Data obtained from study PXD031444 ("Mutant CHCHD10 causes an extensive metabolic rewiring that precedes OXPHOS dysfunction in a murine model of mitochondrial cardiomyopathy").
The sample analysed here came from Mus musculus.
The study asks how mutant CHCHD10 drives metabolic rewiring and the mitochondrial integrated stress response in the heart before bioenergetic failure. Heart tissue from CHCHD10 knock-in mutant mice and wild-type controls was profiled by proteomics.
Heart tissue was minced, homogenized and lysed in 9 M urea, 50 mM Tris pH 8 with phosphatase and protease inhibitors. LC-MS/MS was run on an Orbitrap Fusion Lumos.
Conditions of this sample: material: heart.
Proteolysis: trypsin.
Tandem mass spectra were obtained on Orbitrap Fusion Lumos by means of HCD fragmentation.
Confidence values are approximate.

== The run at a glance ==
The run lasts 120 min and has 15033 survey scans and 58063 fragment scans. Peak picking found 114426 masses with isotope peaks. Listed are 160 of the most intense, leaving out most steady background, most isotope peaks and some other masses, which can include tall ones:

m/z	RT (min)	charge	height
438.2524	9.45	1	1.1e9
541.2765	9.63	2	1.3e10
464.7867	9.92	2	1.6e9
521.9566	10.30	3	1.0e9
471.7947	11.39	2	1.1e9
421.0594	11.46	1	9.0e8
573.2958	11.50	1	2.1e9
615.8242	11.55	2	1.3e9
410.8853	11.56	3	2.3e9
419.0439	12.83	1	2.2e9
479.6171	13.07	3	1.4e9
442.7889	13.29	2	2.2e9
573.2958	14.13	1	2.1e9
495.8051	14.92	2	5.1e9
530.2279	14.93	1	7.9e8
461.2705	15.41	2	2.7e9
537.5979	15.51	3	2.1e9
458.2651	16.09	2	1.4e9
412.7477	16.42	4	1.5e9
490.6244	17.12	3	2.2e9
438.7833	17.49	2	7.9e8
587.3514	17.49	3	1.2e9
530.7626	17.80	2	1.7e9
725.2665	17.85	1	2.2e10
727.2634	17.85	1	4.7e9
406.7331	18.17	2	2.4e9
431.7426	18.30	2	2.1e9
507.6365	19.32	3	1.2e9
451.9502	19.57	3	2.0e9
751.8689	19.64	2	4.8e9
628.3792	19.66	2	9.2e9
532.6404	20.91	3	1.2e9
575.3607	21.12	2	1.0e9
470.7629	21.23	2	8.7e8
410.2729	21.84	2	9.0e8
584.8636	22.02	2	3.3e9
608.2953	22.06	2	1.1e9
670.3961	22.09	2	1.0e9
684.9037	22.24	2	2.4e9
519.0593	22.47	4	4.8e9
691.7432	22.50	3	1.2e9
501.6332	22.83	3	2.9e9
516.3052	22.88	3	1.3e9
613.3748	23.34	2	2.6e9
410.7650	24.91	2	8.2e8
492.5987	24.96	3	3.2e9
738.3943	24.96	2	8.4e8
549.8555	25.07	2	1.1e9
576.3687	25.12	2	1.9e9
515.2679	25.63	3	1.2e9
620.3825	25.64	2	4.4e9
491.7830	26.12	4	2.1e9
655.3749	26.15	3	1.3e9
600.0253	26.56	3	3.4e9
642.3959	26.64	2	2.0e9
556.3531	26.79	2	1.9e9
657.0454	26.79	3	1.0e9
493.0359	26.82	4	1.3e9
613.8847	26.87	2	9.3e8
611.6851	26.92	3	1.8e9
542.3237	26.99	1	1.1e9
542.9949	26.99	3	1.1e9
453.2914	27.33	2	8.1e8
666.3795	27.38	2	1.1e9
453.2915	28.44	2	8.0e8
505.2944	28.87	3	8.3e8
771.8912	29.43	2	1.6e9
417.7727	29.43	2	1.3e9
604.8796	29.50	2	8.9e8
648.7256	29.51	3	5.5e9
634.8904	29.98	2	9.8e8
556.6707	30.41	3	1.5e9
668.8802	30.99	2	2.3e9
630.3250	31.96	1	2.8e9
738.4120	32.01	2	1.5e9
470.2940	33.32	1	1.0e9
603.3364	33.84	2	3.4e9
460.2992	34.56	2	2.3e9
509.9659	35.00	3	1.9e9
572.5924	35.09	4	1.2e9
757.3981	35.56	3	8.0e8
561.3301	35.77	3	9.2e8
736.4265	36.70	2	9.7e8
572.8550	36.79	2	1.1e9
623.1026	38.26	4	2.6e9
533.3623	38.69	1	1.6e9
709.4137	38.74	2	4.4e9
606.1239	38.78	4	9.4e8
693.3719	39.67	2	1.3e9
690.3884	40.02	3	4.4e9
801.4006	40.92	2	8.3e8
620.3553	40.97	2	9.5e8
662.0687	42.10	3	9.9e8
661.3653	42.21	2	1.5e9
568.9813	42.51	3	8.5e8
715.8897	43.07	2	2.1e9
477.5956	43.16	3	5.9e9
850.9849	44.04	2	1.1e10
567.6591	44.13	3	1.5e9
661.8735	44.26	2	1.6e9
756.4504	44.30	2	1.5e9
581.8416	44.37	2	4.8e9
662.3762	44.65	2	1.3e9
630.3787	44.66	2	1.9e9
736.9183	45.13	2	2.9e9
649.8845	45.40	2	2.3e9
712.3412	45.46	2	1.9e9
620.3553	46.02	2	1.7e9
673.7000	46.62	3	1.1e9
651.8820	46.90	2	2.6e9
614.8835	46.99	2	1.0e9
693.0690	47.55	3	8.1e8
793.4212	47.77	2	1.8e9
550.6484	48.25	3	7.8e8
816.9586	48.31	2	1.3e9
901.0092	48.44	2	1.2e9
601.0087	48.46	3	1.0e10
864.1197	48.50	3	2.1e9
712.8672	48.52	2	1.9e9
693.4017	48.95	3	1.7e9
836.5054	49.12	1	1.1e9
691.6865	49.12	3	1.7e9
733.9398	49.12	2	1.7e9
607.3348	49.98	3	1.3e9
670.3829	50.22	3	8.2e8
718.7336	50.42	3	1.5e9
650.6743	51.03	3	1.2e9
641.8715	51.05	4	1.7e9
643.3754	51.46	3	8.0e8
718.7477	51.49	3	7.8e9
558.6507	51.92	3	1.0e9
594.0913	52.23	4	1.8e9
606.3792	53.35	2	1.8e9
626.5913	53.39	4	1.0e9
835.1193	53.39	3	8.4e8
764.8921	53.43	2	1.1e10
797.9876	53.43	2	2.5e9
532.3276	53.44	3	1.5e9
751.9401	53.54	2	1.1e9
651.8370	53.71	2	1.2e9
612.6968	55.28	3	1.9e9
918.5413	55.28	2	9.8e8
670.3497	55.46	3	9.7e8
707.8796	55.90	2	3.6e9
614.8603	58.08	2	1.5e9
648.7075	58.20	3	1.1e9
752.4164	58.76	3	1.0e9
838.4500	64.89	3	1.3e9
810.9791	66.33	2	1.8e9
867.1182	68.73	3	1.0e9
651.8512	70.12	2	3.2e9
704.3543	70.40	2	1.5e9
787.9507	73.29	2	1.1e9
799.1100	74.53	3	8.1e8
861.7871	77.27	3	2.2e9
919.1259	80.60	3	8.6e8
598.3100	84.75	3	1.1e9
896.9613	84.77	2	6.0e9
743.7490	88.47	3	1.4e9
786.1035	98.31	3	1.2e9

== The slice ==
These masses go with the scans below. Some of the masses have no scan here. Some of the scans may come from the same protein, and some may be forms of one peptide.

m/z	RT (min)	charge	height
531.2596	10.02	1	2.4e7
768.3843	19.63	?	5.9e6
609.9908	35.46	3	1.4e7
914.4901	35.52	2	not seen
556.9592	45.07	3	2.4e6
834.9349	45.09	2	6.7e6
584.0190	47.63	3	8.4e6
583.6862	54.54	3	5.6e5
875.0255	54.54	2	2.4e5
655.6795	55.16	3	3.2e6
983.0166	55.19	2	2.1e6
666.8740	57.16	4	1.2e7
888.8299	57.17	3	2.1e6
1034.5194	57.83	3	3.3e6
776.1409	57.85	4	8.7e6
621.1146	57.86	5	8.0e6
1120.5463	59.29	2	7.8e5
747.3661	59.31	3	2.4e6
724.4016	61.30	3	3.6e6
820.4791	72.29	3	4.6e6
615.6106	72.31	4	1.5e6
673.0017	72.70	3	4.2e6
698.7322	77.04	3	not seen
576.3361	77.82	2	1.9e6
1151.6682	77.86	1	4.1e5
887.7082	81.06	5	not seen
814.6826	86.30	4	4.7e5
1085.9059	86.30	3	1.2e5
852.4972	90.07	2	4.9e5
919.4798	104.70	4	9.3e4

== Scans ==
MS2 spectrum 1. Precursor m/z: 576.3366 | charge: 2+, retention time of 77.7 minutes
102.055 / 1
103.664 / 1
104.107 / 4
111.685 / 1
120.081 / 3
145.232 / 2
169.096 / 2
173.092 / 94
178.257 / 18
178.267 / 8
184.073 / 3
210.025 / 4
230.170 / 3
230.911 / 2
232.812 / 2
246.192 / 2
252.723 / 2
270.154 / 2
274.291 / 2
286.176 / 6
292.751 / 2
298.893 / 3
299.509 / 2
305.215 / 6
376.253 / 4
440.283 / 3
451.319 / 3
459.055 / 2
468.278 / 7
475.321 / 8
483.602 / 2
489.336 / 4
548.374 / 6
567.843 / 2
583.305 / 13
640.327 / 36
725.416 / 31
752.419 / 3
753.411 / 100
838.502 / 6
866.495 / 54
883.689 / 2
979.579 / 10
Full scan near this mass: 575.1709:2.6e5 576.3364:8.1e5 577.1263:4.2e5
Proposed peptide: [TMTpro]-YDGIILPG - 0.99
Identified fragments:
173.092: y2
286.176: y3
305.215: cleaved tag
440.283: a1
468.278: b1
583.305: b2
640.327: b3
725.416: a4
753.411: b4
838.502: a5
866.495: b5
979.579: b6

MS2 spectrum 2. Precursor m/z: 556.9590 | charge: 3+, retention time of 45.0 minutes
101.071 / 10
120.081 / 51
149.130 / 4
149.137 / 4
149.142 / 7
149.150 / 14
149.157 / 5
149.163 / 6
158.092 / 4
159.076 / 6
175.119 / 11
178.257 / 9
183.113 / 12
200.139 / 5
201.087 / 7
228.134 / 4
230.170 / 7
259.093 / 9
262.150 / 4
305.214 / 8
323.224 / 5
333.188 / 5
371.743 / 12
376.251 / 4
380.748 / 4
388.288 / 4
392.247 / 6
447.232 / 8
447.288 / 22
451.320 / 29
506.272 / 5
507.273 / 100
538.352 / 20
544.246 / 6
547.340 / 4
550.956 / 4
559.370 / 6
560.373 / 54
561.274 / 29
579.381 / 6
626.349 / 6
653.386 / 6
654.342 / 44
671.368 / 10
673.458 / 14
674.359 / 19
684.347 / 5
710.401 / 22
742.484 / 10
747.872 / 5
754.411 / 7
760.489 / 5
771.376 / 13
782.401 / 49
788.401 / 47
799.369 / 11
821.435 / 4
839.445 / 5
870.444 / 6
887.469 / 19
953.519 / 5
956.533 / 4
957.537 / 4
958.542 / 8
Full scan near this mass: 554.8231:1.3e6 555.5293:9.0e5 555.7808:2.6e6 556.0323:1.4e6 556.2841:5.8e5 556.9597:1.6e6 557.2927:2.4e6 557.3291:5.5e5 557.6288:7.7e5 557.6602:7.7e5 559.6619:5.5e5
Proposed peptide: [TMTpro]-SDFQVNLNNASR - 0.99
Identified fragments:
101.071: immonium Q
120.081: immonium F
158.092: y1-NH3
159.076: internal AS
175.119: y1
200.139: internal QV-CO
228.134: internal QV
262.150: y2
305.214: cleaved tag
333.188: y3
392.247: b1
447.232: y4
507.273: b2
544.246: y5-NH3
550.956: parent-H2O+++
561.274: y5
626.349: a3
654.342: b3
674.359: y6
771.376: y7-NH3
782.401: b4
788.401: y7
870.444: y8-NH3
887.469: y8
Probable second peptide in the scan: [TMTpro]-AAIISAEGDSK[TMTpro] (3+, m/z 557.33): b2 447.288, y1 451.320, y2 538.352, b3 560.373, b4 673.458, y4 710.401, b5 760.489, y5 839.445

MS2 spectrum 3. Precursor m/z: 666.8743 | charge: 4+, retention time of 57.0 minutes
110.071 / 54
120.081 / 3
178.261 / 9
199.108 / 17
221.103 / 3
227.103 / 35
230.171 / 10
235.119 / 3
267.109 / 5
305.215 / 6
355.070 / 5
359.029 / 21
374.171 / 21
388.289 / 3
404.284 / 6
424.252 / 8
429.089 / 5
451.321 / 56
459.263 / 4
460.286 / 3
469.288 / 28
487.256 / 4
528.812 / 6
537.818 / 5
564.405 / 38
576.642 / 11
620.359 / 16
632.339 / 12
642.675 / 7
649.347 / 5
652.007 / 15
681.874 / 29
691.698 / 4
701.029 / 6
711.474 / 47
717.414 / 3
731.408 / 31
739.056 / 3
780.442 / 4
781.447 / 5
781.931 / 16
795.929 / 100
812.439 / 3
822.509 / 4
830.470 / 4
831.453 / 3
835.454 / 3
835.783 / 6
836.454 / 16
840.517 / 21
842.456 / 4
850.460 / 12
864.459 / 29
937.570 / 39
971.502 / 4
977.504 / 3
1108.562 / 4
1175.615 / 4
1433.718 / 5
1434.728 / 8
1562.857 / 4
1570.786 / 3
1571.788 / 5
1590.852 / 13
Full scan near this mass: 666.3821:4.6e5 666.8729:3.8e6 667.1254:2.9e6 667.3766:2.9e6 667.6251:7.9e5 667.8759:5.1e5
Proposed peptide: [TMTpro]-VSEARPSTMVVEHPEFLK[TMTpro] - 0.99
Identified fragments:
110.071: immonium H
120.081: immonium F
199.108: internal PE-CO
227.103: internal PE
235.119: internal HP
267.109: internal EH
305.215: cleaved tag
374.171: internal PEF
404.284: b1
424.252: b5++
451.321: y1
460.286: y5-H2O++
469.288: y5++
487.256: internal PEFL
528.812: y6-H2O++
537.818: y6++
564.405: y2
576.642: b13+++
620.359: b3
632.339: b9++
652.007: b15+++
681.874: b10++
701.029: b16+++
711.474: y3
731.408: b11++
795.929: b12++
822.509: y4-H2O
830.470: b5-NH3
840.517: y4
864.459: b13++
937.570: y5
977.504: b15++
1562.857: a12
1590.852: b12

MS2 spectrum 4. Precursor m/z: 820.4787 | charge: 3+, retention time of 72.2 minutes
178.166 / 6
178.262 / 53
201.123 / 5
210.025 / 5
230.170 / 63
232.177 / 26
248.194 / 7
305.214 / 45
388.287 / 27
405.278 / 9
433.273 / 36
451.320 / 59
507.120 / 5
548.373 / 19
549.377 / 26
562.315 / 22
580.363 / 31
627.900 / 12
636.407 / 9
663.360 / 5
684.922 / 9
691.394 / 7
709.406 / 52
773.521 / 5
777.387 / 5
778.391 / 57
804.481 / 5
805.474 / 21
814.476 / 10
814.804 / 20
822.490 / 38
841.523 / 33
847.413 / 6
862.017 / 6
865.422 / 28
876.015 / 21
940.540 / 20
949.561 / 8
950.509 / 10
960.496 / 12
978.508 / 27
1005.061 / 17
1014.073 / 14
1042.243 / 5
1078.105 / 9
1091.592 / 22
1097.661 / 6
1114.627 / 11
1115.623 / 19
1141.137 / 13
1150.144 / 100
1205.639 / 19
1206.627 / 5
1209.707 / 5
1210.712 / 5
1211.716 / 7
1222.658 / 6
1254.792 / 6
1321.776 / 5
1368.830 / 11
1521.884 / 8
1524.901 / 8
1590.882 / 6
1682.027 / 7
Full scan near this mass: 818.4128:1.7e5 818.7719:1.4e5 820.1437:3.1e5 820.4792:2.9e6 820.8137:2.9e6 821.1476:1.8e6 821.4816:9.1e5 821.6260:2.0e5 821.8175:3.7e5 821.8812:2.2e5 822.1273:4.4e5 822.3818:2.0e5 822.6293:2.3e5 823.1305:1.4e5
Proposed peptide: [TMTpro]-QETDSLLNK[TMTpro]IEEK[TMTpro] - 0.99
Identified fragments:
201.123: internal SL
305.214: cleaved tag
405.278: a1
433.273: b1
451.320: y1
562.315: b2
580.363: y2
627.900: y5++
663.360: b3
684.922: y6++
691.394: y3-H2O
709.406: y3
773.521: internal LLNK[TMTpro]
778.391: b4
804.481: y4-H2O
814.476: parent-H2O+++
814.804: parent-NH3+++
822.490: y4
841.523: y9++
847.413: b5-H2O
865.422: b5
876.015: b10++
940.540: b11++
949.561: y11++
950.509: a6
960.496: b6-H2O
978.508: b6
1005.061: b12++
1014.073: y12++
1091.592: b7
1205.639: b8
1254.792: y5
1368.830: y6
1682.027: y9

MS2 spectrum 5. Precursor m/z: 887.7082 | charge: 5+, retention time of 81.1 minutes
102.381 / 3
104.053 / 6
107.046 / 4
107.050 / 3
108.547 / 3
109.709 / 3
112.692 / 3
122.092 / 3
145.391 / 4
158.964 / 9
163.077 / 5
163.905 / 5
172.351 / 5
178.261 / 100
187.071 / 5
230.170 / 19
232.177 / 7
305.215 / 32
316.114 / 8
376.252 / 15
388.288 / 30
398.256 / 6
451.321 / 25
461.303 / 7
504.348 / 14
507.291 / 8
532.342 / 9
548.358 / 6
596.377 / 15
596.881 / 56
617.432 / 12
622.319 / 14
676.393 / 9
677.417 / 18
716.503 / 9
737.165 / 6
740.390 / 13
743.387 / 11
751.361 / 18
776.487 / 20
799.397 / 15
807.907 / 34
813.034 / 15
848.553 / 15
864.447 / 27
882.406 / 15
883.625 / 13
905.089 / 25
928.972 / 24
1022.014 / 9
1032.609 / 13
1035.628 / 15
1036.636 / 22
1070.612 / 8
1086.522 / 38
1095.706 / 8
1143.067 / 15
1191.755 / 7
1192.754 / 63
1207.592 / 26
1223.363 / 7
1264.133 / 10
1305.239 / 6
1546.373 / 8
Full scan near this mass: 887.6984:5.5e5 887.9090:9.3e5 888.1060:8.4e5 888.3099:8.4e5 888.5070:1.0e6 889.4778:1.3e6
Proposed peptide: [TMTpro]-AMDEMNGK[TMTpro]EIEGEEIEIVLAK[TMTpro]PPDK[TMTpro]K[TMTpro] - 0.99
Identified fragments:
104.053: immonium M
187.071: internal EG
305.215: cleaved tag
316.114: internal EGE
376.252: b1
398.256: y5+++
451.321: y1
504.348: internal AK[TMTpro]
507.291: b2
548.358: y4++
596.881: y5++
617.432: internal LAK[TMTpro]
622.319: b3
716.503: internal VLAK[TMTpro]
743.387: b8++
751.361: b4
799.397: b9-NH3++
807.907: b9++
813.034: y6++
848.553: y7++
864.447: b10++
882.406: b5
883.625: y2
905.089: y8++
928.972: b11++
1022.014: b13++
1086.522: b14++
1095.706: y4
1143.067: b15++
1192.754: y5
1207.592: b16++
1264.133: b17++

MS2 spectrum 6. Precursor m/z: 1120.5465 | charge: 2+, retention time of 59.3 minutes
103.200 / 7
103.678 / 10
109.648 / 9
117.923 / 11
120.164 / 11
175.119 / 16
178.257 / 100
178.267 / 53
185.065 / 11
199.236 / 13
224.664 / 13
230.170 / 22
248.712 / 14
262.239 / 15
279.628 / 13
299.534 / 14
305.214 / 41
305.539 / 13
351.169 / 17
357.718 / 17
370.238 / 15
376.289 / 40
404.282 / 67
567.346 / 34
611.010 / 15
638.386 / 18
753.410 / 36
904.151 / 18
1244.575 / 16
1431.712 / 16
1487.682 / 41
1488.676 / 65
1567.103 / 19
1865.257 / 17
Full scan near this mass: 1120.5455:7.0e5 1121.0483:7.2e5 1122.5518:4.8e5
Proposed peptide: [TMTpro]-VYADGWAQANNQWQER - 0.90
Identified fragments:
175.119: y1
305.214: cleaved tag
376.289: a1
404.282: b1
567.346: b2
638.386: b3
753.410: b4
1244.575: y10
1487.682: y12
1488.676: y12 13C

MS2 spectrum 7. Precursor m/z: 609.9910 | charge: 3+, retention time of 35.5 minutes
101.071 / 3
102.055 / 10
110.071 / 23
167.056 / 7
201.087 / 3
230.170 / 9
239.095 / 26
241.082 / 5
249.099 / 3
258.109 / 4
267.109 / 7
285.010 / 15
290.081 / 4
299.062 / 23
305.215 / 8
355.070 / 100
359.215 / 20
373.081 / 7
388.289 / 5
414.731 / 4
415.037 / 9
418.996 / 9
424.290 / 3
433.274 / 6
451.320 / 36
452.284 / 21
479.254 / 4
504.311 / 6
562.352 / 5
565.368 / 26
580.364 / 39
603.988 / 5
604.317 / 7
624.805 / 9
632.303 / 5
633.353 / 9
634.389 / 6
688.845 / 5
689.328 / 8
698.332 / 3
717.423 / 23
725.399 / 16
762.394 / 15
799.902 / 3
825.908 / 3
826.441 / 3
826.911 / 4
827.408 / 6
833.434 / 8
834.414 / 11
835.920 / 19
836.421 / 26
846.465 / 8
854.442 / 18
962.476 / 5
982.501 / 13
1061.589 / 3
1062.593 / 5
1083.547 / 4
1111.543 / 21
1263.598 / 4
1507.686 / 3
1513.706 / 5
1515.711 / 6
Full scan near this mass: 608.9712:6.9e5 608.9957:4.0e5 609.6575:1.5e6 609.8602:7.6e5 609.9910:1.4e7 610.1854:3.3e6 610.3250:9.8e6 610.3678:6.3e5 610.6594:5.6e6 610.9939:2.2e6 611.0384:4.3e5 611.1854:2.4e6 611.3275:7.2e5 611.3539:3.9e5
Proposed peptide: [TMTpro]-FIC[Carbamidomethyl]EQEHEK[TMTpro] - 0.99
Identified fragments:
101.071: immonium Q
102.055: immonium E
110.071: immonium H
249.099: internal EH-H2O
258.109: internal EQ
267.109: internal EH
290.081: internal C[Carbamidomethyl]E
305.215: cleaved tag
359.215: y3++
414.731: y4-H2O++
424.290: a1
451.320: y1
452.284: b1
479.254: y5-NH3++
562.352: y2-H2O
565.368: b2
580.364: y2
603.988: parent-H2O+++
604.317: parent-NH3+++
624.805: b7++
632.303: y7++
688.845: y8++
689.328: b8++
717.423: y3
725.399: b3
826.441: a4
846.465: y4
854.442: b4
982.501: b5
1083.547: a6
1111.543: b6
1263.598: y7

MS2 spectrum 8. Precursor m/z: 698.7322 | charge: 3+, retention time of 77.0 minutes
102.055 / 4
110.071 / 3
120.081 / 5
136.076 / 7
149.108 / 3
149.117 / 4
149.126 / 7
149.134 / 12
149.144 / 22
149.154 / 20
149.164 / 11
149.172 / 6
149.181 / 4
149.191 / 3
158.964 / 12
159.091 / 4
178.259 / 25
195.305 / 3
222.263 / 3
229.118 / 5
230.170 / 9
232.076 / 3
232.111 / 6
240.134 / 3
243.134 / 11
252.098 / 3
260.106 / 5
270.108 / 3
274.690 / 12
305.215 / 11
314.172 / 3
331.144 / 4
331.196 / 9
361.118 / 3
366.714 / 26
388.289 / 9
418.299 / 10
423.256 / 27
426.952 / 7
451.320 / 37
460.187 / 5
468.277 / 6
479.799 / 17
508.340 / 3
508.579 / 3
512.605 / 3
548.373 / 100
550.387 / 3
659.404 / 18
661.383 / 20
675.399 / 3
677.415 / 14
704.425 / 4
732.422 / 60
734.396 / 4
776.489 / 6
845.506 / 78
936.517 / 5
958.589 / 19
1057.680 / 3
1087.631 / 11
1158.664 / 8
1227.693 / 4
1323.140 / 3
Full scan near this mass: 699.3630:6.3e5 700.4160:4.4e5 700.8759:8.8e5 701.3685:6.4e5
Proposed peptide: [TMTpro]-LNEALLEAC[Carbamidomethyl]VEPK[TMTpro] - 0.99
Identified fragments:
102.055: immonium E
229.118: internal VE
232.076: internal AC[Carbamidomethyl]
232.111: internal C[Carbamidomethyl]V-CO
243.134: internal LE
260.106: internal C[Carbamidomethyl]V
274.690: y2++
305.215: cleaved tag
314.172: internal EAL
331.144: internal AC[Carbamidomethyl]V
361.118: internal EAC[Carbamidomethyl]
418.299: b1
451.320: y1
460.187: internal EAC[Carbamidomethyl]V
548.373: y2
659.404: y3-H2O
661.383: b3
677.415: y3
704.425: a4
732.422: b4
776.489: y4
845.506: b5
936.517: y5
958.589: b6
1087.631: b7
1158.664: b8

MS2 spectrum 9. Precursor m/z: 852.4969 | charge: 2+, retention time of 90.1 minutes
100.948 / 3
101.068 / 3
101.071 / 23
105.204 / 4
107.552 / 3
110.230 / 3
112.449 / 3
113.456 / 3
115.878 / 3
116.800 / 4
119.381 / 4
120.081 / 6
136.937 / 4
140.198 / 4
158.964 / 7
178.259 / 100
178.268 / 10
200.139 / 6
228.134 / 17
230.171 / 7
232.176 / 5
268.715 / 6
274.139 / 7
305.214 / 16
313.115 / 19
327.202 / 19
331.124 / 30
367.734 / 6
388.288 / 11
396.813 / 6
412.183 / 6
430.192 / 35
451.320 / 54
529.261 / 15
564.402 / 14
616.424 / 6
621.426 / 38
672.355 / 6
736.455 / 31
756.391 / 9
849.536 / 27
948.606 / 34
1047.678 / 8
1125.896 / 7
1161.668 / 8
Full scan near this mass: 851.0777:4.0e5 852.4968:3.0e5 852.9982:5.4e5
Proposed peptide: DSQVVQVVLDGLK[TMTpro] - 0.99
Identified fragments:
101.071: immonium Q
200.139: internal QV-CO
228.134: internal QV
305.214: cleaved tag
313.115: b3-H2O
327.202: internal QVV
331.124: b3
412.183: b4-H2O
430.192: b4
451.320: y1
529.261: b5
564.402: y2
621.426: y3
736.455: y4
756.391: b7
849.536: y5
948.606: y6
1047.678: y7

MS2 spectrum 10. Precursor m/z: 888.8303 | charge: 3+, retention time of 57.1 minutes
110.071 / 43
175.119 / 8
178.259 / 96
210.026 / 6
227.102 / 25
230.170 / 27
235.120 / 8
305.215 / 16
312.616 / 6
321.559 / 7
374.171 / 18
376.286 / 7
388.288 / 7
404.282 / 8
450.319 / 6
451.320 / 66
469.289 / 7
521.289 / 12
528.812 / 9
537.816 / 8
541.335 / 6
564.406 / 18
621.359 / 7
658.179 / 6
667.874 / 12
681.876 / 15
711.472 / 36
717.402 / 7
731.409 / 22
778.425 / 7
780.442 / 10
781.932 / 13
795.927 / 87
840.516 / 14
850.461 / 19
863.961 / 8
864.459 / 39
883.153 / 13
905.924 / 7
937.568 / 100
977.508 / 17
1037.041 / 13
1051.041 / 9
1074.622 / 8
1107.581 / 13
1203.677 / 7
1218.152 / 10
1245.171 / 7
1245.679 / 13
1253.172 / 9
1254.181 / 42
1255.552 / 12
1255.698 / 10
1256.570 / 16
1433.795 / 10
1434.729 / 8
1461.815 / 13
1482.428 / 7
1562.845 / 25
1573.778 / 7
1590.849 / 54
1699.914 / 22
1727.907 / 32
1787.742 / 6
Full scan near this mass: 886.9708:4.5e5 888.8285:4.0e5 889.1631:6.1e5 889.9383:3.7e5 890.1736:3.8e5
The same neutral mass as scan 3, at another charge and at about the same time. Recurring here: scan 3's b15++, y1, y2, y3, y4, y5, y5++ and y6++.
Proposed peptide: [TMTpro]-VSEARPSTMVVEHPEFLK[TMTpro] - 0.99
Identified fragments:
110.071: immonium H
227.102: internal PE
235.120: internal HP
305.215: cleaved tag
374.171: internal PEF
376.286: a1
404.282: b1
451.320: y1
469.289: y5++
528.812: y6-H2O++
537.816: y6++
564.406: y2
681.876: b10++
711.472: y3
731.409: b11++
795.927: b12++
840.516: y4
864.459: b13++
883.153: parent-NH3+++
937.568: y5
977.508: b15++
1051.041: b16++
1074.622: y6
1107.581: b17++
1203.677: y7
1461.815: b11
1562.845: a12
1590.849: b12
1699.914: a13
1727.907: b13

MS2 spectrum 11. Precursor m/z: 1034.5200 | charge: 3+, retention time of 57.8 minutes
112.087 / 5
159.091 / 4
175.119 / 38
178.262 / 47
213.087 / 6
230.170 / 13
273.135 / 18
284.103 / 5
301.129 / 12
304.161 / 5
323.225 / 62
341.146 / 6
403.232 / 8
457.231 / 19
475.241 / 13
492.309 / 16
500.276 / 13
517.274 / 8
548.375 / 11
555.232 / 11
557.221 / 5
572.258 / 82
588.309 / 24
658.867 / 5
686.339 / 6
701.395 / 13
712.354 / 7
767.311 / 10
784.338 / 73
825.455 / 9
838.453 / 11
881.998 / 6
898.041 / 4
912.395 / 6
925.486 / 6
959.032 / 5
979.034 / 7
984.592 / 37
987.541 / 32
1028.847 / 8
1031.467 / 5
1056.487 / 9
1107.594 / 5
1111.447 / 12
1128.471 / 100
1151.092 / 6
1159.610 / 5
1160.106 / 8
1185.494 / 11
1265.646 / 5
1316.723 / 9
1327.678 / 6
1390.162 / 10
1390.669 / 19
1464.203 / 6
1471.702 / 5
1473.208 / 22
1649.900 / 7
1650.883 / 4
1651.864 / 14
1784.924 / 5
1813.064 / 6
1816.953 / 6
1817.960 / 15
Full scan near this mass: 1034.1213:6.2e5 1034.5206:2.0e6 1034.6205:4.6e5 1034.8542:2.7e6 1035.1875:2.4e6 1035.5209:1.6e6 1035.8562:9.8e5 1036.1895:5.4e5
Proposed peptide: [TMTpro]-NWRDPDQTDGPGLGYLSSHIANVER - 0.90
Identified fragments:
112.087: immonium R-NH3
159.091: immonium W
175.119: y1
304.161: y2
403.232: y3
517.274: y4
588.309: y5
701.395: y6
838.453: y7
925.486: y8
1028.847: parent-NH3+++
1107.594: y10-H2O
1327.678: y12-H2O
1464.203: b24++
1471.702: b10-H2O
1651.864: y16-H2O

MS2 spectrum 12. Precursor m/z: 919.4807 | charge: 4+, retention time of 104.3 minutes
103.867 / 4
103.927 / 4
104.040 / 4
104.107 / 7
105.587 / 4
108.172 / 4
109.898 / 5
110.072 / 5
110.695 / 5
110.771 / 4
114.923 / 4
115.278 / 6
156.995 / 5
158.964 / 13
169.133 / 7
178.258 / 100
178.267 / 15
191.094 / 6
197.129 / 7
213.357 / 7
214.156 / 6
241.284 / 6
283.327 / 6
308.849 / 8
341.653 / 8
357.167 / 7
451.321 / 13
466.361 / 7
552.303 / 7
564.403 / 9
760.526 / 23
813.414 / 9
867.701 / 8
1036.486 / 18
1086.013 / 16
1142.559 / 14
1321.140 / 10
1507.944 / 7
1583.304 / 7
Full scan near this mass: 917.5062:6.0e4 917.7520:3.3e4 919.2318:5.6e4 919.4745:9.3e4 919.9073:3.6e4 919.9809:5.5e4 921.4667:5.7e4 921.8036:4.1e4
Proposed peptide: [TMTpro]-TC[Carbamidomethyl]GDVLDNLRGDC[Carbamidomethyl]YQVLIEDC[Carbamidomethyl]IPVLK[TMTpro] selected as M+1 - 0.90
Identified fragments:
451.321: y1
564.403: y2
760.526: y4
1036.486: b15++
1086.013: b16++
1142.559: b17++
1321.140: b20++

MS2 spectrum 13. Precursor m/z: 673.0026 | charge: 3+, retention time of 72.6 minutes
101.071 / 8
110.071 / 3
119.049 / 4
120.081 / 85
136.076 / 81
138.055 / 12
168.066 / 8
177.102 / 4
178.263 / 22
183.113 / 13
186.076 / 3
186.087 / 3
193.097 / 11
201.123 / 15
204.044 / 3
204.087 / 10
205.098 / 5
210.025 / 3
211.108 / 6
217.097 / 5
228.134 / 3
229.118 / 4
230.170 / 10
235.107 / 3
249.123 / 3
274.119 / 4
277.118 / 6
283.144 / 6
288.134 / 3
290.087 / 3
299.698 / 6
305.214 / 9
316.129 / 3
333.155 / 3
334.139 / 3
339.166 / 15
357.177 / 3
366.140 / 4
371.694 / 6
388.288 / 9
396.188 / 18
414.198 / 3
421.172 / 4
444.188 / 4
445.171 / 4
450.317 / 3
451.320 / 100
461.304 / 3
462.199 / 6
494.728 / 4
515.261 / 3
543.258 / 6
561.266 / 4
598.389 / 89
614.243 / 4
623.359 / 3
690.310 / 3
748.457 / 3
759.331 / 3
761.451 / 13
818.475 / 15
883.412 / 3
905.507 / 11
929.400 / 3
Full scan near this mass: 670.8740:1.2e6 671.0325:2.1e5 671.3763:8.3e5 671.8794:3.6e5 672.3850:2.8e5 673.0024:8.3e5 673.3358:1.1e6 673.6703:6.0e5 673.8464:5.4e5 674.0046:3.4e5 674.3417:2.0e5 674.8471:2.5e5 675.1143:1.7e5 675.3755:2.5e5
Proposed peptide: EVQGFESSTFSGYFK[TMTpro] - 0.99
Identified fragments:
101.071: immonium Q
120.081: immonium F
136.076: immonium Y
177.102: internal GF-CO
186.087: internal QG
201.123: a2
205.098: internal GF
211.108: b2-H2O
217.097: internal FS-H2O
228.134: internal VQ
229.118: b2
235.107: internal FS
249.123: internal TF
277.118: internal FE
299.698: y2++
305.214: cleaved tag
316.129: internal GFE-H2O
333.155: internal QGF
334.139: internal GFE
339.166: b3-H2O
357.177: b3
396.188: b4-H2O
414.198: b4
421.172: internal GFES
451.320: y1
462.199: internal QGFE
543.258: b5-H2O
561.266: b5
598.389: y2
690.310: b6
759.331: b7-H2O
761.451: y3
818.475: y4
905.507: y5

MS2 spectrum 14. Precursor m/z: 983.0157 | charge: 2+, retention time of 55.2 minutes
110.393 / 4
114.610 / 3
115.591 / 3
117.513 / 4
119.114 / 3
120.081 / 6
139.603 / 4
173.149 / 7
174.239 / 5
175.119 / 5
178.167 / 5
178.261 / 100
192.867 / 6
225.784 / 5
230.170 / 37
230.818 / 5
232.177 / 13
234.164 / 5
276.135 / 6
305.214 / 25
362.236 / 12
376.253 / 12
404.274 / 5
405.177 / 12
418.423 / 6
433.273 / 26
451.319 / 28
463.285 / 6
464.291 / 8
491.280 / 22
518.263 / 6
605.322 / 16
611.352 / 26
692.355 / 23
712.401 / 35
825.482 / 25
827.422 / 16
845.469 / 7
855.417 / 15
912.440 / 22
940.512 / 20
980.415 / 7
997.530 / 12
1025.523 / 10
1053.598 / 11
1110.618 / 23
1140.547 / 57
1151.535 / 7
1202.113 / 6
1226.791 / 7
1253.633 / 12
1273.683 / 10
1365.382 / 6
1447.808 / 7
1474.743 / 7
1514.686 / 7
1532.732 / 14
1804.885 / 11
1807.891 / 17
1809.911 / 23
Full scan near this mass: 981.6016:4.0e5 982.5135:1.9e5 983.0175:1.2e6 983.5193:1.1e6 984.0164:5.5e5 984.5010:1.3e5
Proposed peptide: [TMTpro]-GENSYGLDITC[Carbamidomethyl]K[TMTpro] - 0.99
Identified fragments:
305.214: cleaved tag
362.236: b1
451.319: y1
463.285: a2
491.280: b2
605.322: b3
611.352: y2
692.355: b4
712.401: y3
825.482: y4
827.422: a5
855.417: b5
912.440: b6
940.512: y5
997.530: a7
1025.523: b7
1053.598: y6
1110.618: y7
1140.547: b8
1253.633: b9
1273.683: y8
1474.743: y10

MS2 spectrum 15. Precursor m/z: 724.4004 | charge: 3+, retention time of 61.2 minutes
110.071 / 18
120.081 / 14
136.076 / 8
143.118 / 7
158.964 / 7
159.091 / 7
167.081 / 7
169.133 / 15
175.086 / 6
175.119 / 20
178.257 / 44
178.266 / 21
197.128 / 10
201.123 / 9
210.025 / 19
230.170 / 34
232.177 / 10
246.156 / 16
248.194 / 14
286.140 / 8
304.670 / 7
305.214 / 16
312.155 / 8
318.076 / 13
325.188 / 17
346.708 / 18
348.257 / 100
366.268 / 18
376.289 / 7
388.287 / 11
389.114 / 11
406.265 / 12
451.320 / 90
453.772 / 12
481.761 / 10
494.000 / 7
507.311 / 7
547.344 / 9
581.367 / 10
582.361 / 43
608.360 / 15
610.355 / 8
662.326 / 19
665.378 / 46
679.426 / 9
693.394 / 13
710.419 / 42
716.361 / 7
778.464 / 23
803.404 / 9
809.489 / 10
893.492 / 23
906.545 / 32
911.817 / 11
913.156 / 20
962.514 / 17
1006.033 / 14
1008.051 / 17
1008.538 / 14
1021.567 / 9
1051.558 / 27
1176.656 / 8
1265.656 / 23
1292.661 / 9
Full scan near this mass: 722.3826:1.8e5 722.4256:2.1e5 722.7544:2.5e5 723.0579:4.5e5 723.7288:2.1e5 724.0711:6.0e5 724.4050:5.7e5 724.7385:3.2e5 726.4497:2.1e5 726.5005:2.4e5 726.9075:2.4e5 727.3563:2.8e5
Proposed peptide: [TMTpro]-TTTGLDSAVDPVQMK[TMTpro] - 0.99
Identified fragments:
286.140: internal GLD
305.214: cleaved tag
312.155: internal VDP
325.188: internal PVQ
406.265: b1
451.320: y1
453.772: y5++
507.311: b2
582.361: y2
608.360: b3
665.378: b4
693.394: y3-NH3
710.419: y3
778.464: b5
809.489: y4
893.492: b6
906.545: y5
962.514: b7-H2O
1021.567: y6
1051.558: b8
1265.656: b10

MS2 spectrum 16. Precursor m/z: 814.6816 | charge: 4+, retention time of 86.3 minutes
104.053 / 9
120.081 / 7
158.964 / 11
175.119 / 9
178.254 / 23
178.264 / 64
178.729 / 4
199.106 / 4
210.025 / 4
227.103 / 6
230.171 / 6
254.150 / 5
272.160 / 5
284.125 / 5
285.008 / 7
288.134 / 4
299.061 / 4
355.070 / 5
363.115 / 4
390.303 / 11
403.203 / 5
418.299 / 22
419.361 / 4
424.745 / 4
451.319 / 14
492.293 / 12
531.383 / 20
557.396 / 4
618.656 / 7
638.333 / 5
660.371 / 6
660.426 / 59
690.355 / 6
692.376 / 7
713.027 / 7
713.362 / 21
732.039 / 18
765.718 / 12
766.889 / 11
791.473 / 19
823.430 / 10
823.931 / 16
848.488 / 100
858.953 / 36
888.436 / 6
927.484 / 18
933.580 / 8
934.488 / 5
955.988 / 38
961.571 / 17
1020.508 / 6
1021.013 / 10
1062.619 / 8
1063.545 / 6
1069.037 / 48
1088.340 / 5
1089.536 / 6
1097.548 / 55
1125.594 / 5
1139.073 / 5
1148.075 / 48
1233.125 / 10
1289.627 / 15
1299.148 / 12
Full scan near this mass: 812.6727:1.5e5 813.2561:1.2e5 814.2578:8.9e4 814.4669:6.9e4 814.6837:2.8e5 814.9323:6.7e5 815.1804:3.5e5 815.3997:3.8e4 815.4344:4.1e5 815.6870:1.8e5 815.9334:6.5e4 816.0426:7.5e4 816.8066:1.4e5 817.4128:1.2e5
Proposed peptide: [TMTpro]-ILEMGITGPEGHALSRPEELEAEAVFR - 0.99
Identified fragments:
104.053: immonium M
120.081: immonium F
175.119: y1
199.106: internal PE-CO
227.103: internal PE
254.150: internal GIT-H2O
272.160: internal GIT
284.125: internal GPE
390.303: a1
403.203: internal MGIT
418.299: b1
492.293: y4
531.383: b2
618.656: y16+++
660.426: b3
692.376: y6
713.027: y19+++
732.039: y20+++
765.718: y21+++
766.889: y13++
791.473: b4
823.430: y14++
823.931: y14++ 13C
848.488: b5
858.953: y15++
927.484: y16++
933.580: a6
955.988: y17++
961.571: b6
1020.508: y18++
1021.013: y18++ 13C
1062.619: b7
1063.545: y9
1069.037: y19++
1097.548: y20++
1139.073: y21-H2O++
1148.075: y21++
1233.125: y23++
1289.627: y11

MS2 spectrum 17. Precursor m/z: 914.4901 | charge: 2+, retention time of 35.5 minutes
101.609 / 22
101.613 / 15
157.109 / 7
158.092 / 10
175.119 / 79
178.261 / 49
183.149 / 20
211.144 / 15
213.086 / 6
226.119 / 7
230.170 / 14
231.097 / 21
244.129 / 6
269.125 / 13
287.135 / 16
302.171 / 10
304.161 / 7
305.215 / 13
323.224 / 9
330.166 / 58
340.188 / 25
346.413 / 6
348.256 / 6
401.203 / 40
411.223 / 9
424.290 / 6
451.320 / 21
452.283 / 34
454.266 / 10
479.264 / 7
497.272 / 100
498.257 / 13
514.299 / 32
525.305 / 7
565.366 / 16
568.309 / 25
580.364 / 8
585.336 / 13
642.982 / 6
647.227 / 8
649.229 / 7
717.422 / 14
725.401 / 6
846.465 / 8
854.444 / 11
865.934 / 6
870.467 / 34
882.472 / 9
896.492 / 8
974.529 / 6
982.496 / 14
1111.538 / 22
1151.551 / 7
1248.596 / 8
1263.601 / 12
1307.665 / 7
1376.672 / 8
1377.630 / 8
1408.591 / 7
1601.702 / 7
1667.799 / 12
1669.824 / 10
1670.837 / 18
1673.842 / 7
The same neutral mass as scan 7, in a different charge state and at about the same time. The peaks in common include that scan's b4, b5, b6, y1, y2, y3, y4 and y7.
Proposed peptide: [TMTpro]-FIC[Carbamidomethyl]EQEHEK[TMTpro] - 0.90
Identified fragments:
305.215: cleaved tag
424.290: a1
451.320: y1
452.283: b1
565.366: b2
580.364: y2
717.422: y3
725.401: b3
846.465: y4
854.444: b4
974.529: y5
982.496: b5
1111.538: b6
1248.596: b7
1263.601: y7
1376.672: y8
1377.630: b8

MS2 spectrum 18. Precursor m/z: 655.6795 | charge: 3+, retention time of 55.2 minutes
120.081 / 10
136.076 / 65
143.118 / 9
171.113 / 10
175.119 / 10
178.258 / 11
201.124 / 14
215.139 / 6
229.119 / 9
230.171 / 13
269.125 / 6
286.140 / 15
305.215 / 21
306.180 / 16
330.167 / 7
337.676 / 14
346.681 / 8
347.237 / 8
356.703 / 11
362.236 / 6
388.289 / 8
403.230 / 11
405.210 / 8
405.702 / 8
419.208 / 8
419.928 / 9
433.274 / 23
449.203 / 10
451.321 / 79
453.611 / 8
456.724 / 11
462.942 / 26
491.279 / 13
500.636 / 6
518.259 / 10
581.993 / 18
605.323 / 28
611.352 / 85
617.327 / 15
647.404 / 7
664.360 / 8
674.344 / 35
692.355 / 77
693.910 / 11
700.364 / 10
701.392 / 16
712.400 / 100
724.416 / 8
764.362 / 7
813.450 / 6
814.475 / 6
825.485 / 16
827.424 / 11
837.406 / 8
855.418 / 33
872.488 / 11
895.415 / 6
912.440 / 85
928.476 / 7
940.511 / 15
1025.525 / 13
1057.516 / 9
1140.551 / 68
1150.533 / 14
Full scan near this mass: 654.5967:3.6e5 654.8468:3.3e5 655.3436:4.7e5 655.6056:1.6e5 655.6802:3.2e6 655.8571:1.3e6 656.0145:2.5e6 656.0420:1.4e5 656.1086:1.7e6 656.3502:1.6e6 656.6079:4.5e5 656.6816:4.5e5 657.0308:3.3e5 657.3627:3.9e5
The same neutral mass as scan 14, at another charge and at about the same time. Recurring here: that scan's b6, b7, b8, y1, y2, y3, y4 and y5.
Proposed peptide: [TMTpro]-GENSYGLDITC[Carbamidomethyl]K[TMTpro] - 0.99
Identified fragments:
136.076: immonium Y
143.118: internal GL-CO
171.113: internal GL
201.124: internal LD-CO
215.139: internal IT
229.119: internal LD
286.140: internal GLD
305.215: cleaved tag
306.180: y2++
330.167: internal DIT
356.703: y3++
362.236: b1
449.203: internal YGLD
451.321: y1
491.279: b2
605.323: b3
611.352: y2
664.360: a4
674.344: b4-H2O
692.355: b4
712.400: y3
825.485: y4
827.424: a5
837.406: b5-H2O
855.418: b5
895.415: b6-NH3
912.440: b6
940.511: y5
1025.525: b7
1140.551: b8

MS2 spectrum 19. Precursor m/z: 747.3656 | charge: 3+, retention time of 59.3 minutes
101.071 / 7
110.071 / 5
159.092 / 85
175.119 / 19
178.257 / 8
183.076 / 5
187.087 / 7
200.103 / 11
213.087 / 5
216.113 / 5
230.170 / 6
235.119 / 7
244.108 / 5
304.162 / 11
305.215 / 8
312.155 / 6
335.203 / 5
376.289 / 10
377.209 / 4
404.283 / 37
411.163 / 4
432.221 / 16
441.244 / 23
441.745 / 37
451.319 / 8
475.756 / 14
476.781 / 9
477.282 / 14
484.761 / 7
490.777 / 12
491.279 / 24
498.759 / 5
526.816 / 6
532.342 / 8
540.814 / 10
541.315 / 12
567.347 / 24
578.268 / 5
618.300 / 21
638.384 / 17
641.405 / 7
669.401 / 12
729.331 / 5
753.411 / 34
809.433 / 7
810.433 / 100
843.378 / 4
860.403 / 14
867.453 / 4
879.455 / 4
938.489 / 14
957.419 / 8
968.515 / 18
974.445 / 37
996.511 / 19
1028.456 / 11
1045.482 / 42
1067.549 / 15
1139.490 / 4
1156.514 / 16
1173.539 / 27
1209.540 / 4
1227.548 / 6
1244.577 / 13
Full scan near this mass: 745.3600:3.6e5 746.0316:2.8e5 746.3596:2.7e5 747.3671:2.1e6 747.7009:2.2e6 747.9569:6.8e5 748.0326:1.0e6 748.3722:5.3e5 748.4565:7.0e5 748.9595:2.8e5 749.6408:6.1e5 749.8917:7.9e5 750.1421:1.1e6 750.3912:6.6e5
The same neutral mass as scan 6, at another charge and at about the same time. Shared peaks include that scan's b1, b2, b3, b4, y1 and y10.
Proposed peptide: [TMTpro]-VYADGWAQANNQWQER - 0.99
Identified fragments:
101.071: immonium Q
159.092: immonium W
175.119: y1
200.103: internal AQ
216.113: internal GW-CO
244.108: internal GW
304.162: y2
305.215: cleaved tag
376.289: a1
404.283: b1
432.221: y3
567.347: b2
578.268: y9-H2O++
618.300: y4
638.384: b3
729.331: y5-NH3
753.411: b4
810.433: b5
843.378: y6-NH3
860.403: y6
957.419: y7-NH3
968.515: a6
974.445: y7
996.511: b6
1028.456: y8-NH3
1045.482: y8
1067.549: b7
1156.514: y9-NH3
1173.539: y9
1227.548: y10-NH3
1244.577: y10

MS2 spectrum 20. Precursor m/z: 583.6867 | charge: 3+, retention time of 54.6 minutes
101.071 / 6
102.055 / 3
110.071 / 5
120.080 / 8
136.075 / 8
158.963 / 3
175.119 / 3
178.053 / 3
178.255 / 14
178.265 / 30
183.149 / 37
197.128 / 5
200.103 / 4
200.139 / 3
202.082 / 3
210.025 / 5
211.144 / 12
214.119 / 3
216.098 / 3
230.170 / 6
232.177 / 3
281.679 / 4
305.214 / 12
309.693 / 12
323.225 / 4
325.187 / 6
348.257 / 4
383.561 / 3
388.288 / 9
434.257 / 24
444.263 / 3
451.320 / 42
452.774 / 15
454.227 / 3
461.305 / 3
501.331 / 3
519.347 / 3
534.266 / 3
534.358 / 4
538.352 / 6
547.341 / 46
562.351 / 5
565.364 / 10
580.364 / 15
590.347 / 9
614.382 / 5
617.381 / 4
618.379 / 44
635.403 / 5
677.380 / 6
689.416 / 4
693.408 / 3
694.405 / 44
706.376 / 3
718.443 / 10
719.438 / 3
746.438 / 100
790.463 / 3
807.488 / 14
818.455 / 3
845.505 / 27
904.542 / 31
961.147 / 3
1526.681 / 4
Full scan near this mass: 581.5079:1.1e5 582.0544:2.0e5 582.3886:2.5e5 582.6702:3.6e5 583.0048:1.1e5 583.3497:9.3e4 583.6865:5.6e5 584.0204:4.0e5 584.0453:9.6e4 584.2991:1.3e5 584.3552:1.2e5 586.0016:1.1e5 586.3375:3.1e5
Proposed peptide: [TMTpro]-ELAQVPINEK[TMTpro] - 0.99
Identified fragments:
101.071: immonium Q
102.055: immonium E
183.149: internal PI-CO
197.128: internal VP
200.103: internal AQ
211.144: internal PI
281.679: y2-H2O++
305.214: cleaved tag
325.187: internal QVP
434.257: b1
444.263: y5-NH3++
451.320: y1
452.774: y5++
454.227: internal PINE
519.347: a2
547.341: b2
562.351: y2-H2O
580.364: y2
618.379: b3
677.380: y3-NH3
694.405: y3
718.443: a4
746.438: b4
790.463: y4-NH3
807.488: y4
845.505: b5
904.542: y5

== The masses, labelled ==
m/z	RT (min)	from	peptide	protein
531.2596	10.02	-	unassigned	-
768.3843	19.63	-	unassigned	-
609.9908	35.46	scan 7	[TMTpro]-FIC[Carbamidomethyl]EQEHEK[TMTpro]	Hsph1
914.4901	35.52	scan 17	[TMTpro]-FIC[Carbamidomethyl]EQEHEK[TMTpro]	Hsph1
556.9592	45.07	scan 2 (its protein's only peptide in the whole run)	[TMTpro]-SDFQVNLNNASR	Ctnnd1 (rests on one peptide)
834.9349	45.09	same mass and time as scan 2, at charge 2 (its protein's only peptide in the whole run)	[TMTpro]-SDFQVNLNNASR	Ctnnd1 (rests on one peptide)
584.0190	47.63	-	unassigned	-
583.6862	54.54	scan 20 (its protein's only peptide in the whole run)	[TMTpro]-ELAQVPINEK[TMTpro]	Pde8a (rests on one peptide)
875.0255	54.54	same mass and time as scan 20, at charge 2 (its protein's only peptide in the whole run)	[TMTpro]-ELAQVPINEK[TMTpro]	Pde8a (rests on one peptide)
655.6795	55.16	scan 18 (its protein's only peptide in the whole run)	[TMTpro]-GENSYGLDITC[Carbamidomethyl]K[TMTpro]	Mtm1 (rests on one peptide)
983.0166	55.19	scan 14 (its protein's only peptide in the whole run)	[TMTpro]-GENSYGLDITC[Carbamidomethyl]K[TMTpro]	Mtm1 (rests on one peptide)
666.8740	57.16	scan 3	[TMTpro]-VSEARPSTMVVEHPEFLK[TMTpro]	Gsn
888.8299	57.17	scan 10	[TMTpro]-VSEARPSTMVVEHPEFLK[TMTpro]	Gsn
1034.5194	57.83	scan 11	[TMTpro]-NWRDPDQTDGPGLGYLSSHIANVER	Gsn
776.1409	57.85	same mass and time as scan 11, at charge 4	[TMTpro]-NWRDPDQTDGPGLGYLSSHIANVER	Gsn
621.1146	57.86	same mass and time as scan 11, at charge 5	[TMTpro]-NWRDPDQTDGPGLGYLSSHIANVER	Gsn
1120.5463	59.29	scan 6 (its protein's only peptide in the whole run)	[TMTpro]-VYADGWAQANNQWQER	Art1 (rests on one peptide)
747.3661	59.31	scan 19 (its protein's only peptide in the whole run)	[TMTpro]-VYADGWAQANNQWQER	Art1 (rests on one peptide)
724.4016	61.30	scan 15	[TMTpro]-TTTGLDSAVDPVQMK[TMTpro]	Yme1l1
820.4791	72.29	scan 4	[TMTpro]-QETDSLLNK[TMTpro]IEEK[TMTpro]	Sms
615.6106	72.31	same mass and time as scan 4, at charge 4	[TMTpro]-QETDSLLNK[TMTpro]IEEK[TMTpro]	Sms
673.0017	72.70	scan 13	EVQGFESSTFSGYFK[TMTpro]	Gsn
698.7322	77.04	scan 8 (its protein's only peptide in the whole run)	[TMTpro]-LNEALLEAC[Carbamidomethyl]VEPK[TMTpro]	Pnpla2 (rests on one peptide)
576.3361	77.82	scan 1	[TMTpro]-YDGIILPG	Rpl11
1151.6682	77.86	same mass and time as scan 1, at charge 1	[TMTpro]-YDGIILPG	Rpl11
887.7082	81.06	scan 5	[TMTpro]-AMDEMNGK[TMTpro]EIEGEEIEIVLAK[TMTpro]PPDK[TMTpro]K[TMTpro]	Hnrnpr
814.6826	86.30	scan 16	[TMTpro]-ILEMGITGPEGHALSRPEELEAEAVFR	Crmp1
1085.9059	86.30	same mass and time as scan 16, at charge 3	[TMTpro]-ILEMGITGPEGHALSRPEELEAEAVFR	Crmp1
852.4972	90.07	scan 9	DSQVVQVVLDGLK[TMTpro]	Kpna3
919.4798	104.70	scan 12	[TMTpro]-TC[Carbamidomethyl]GDVLDNLRGDC[Carbamidomethyl]YQVLIEDC[Carbamidomethyl]IPVLK[TMTpro] selected as M+1	Sms

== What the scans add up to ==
- Scans 3, 10, 11 and 13: 3 peptides of Gelsolin (Gsn, P13020). These scans cover residues 42-59, 146-160 and 393-417 of its 780 residues.
- Scans 4 and 12: 2 peptides of Spermine synthase (Sms, P97355). These scans cover residues 84-96 and 236-261 of its 366 residues.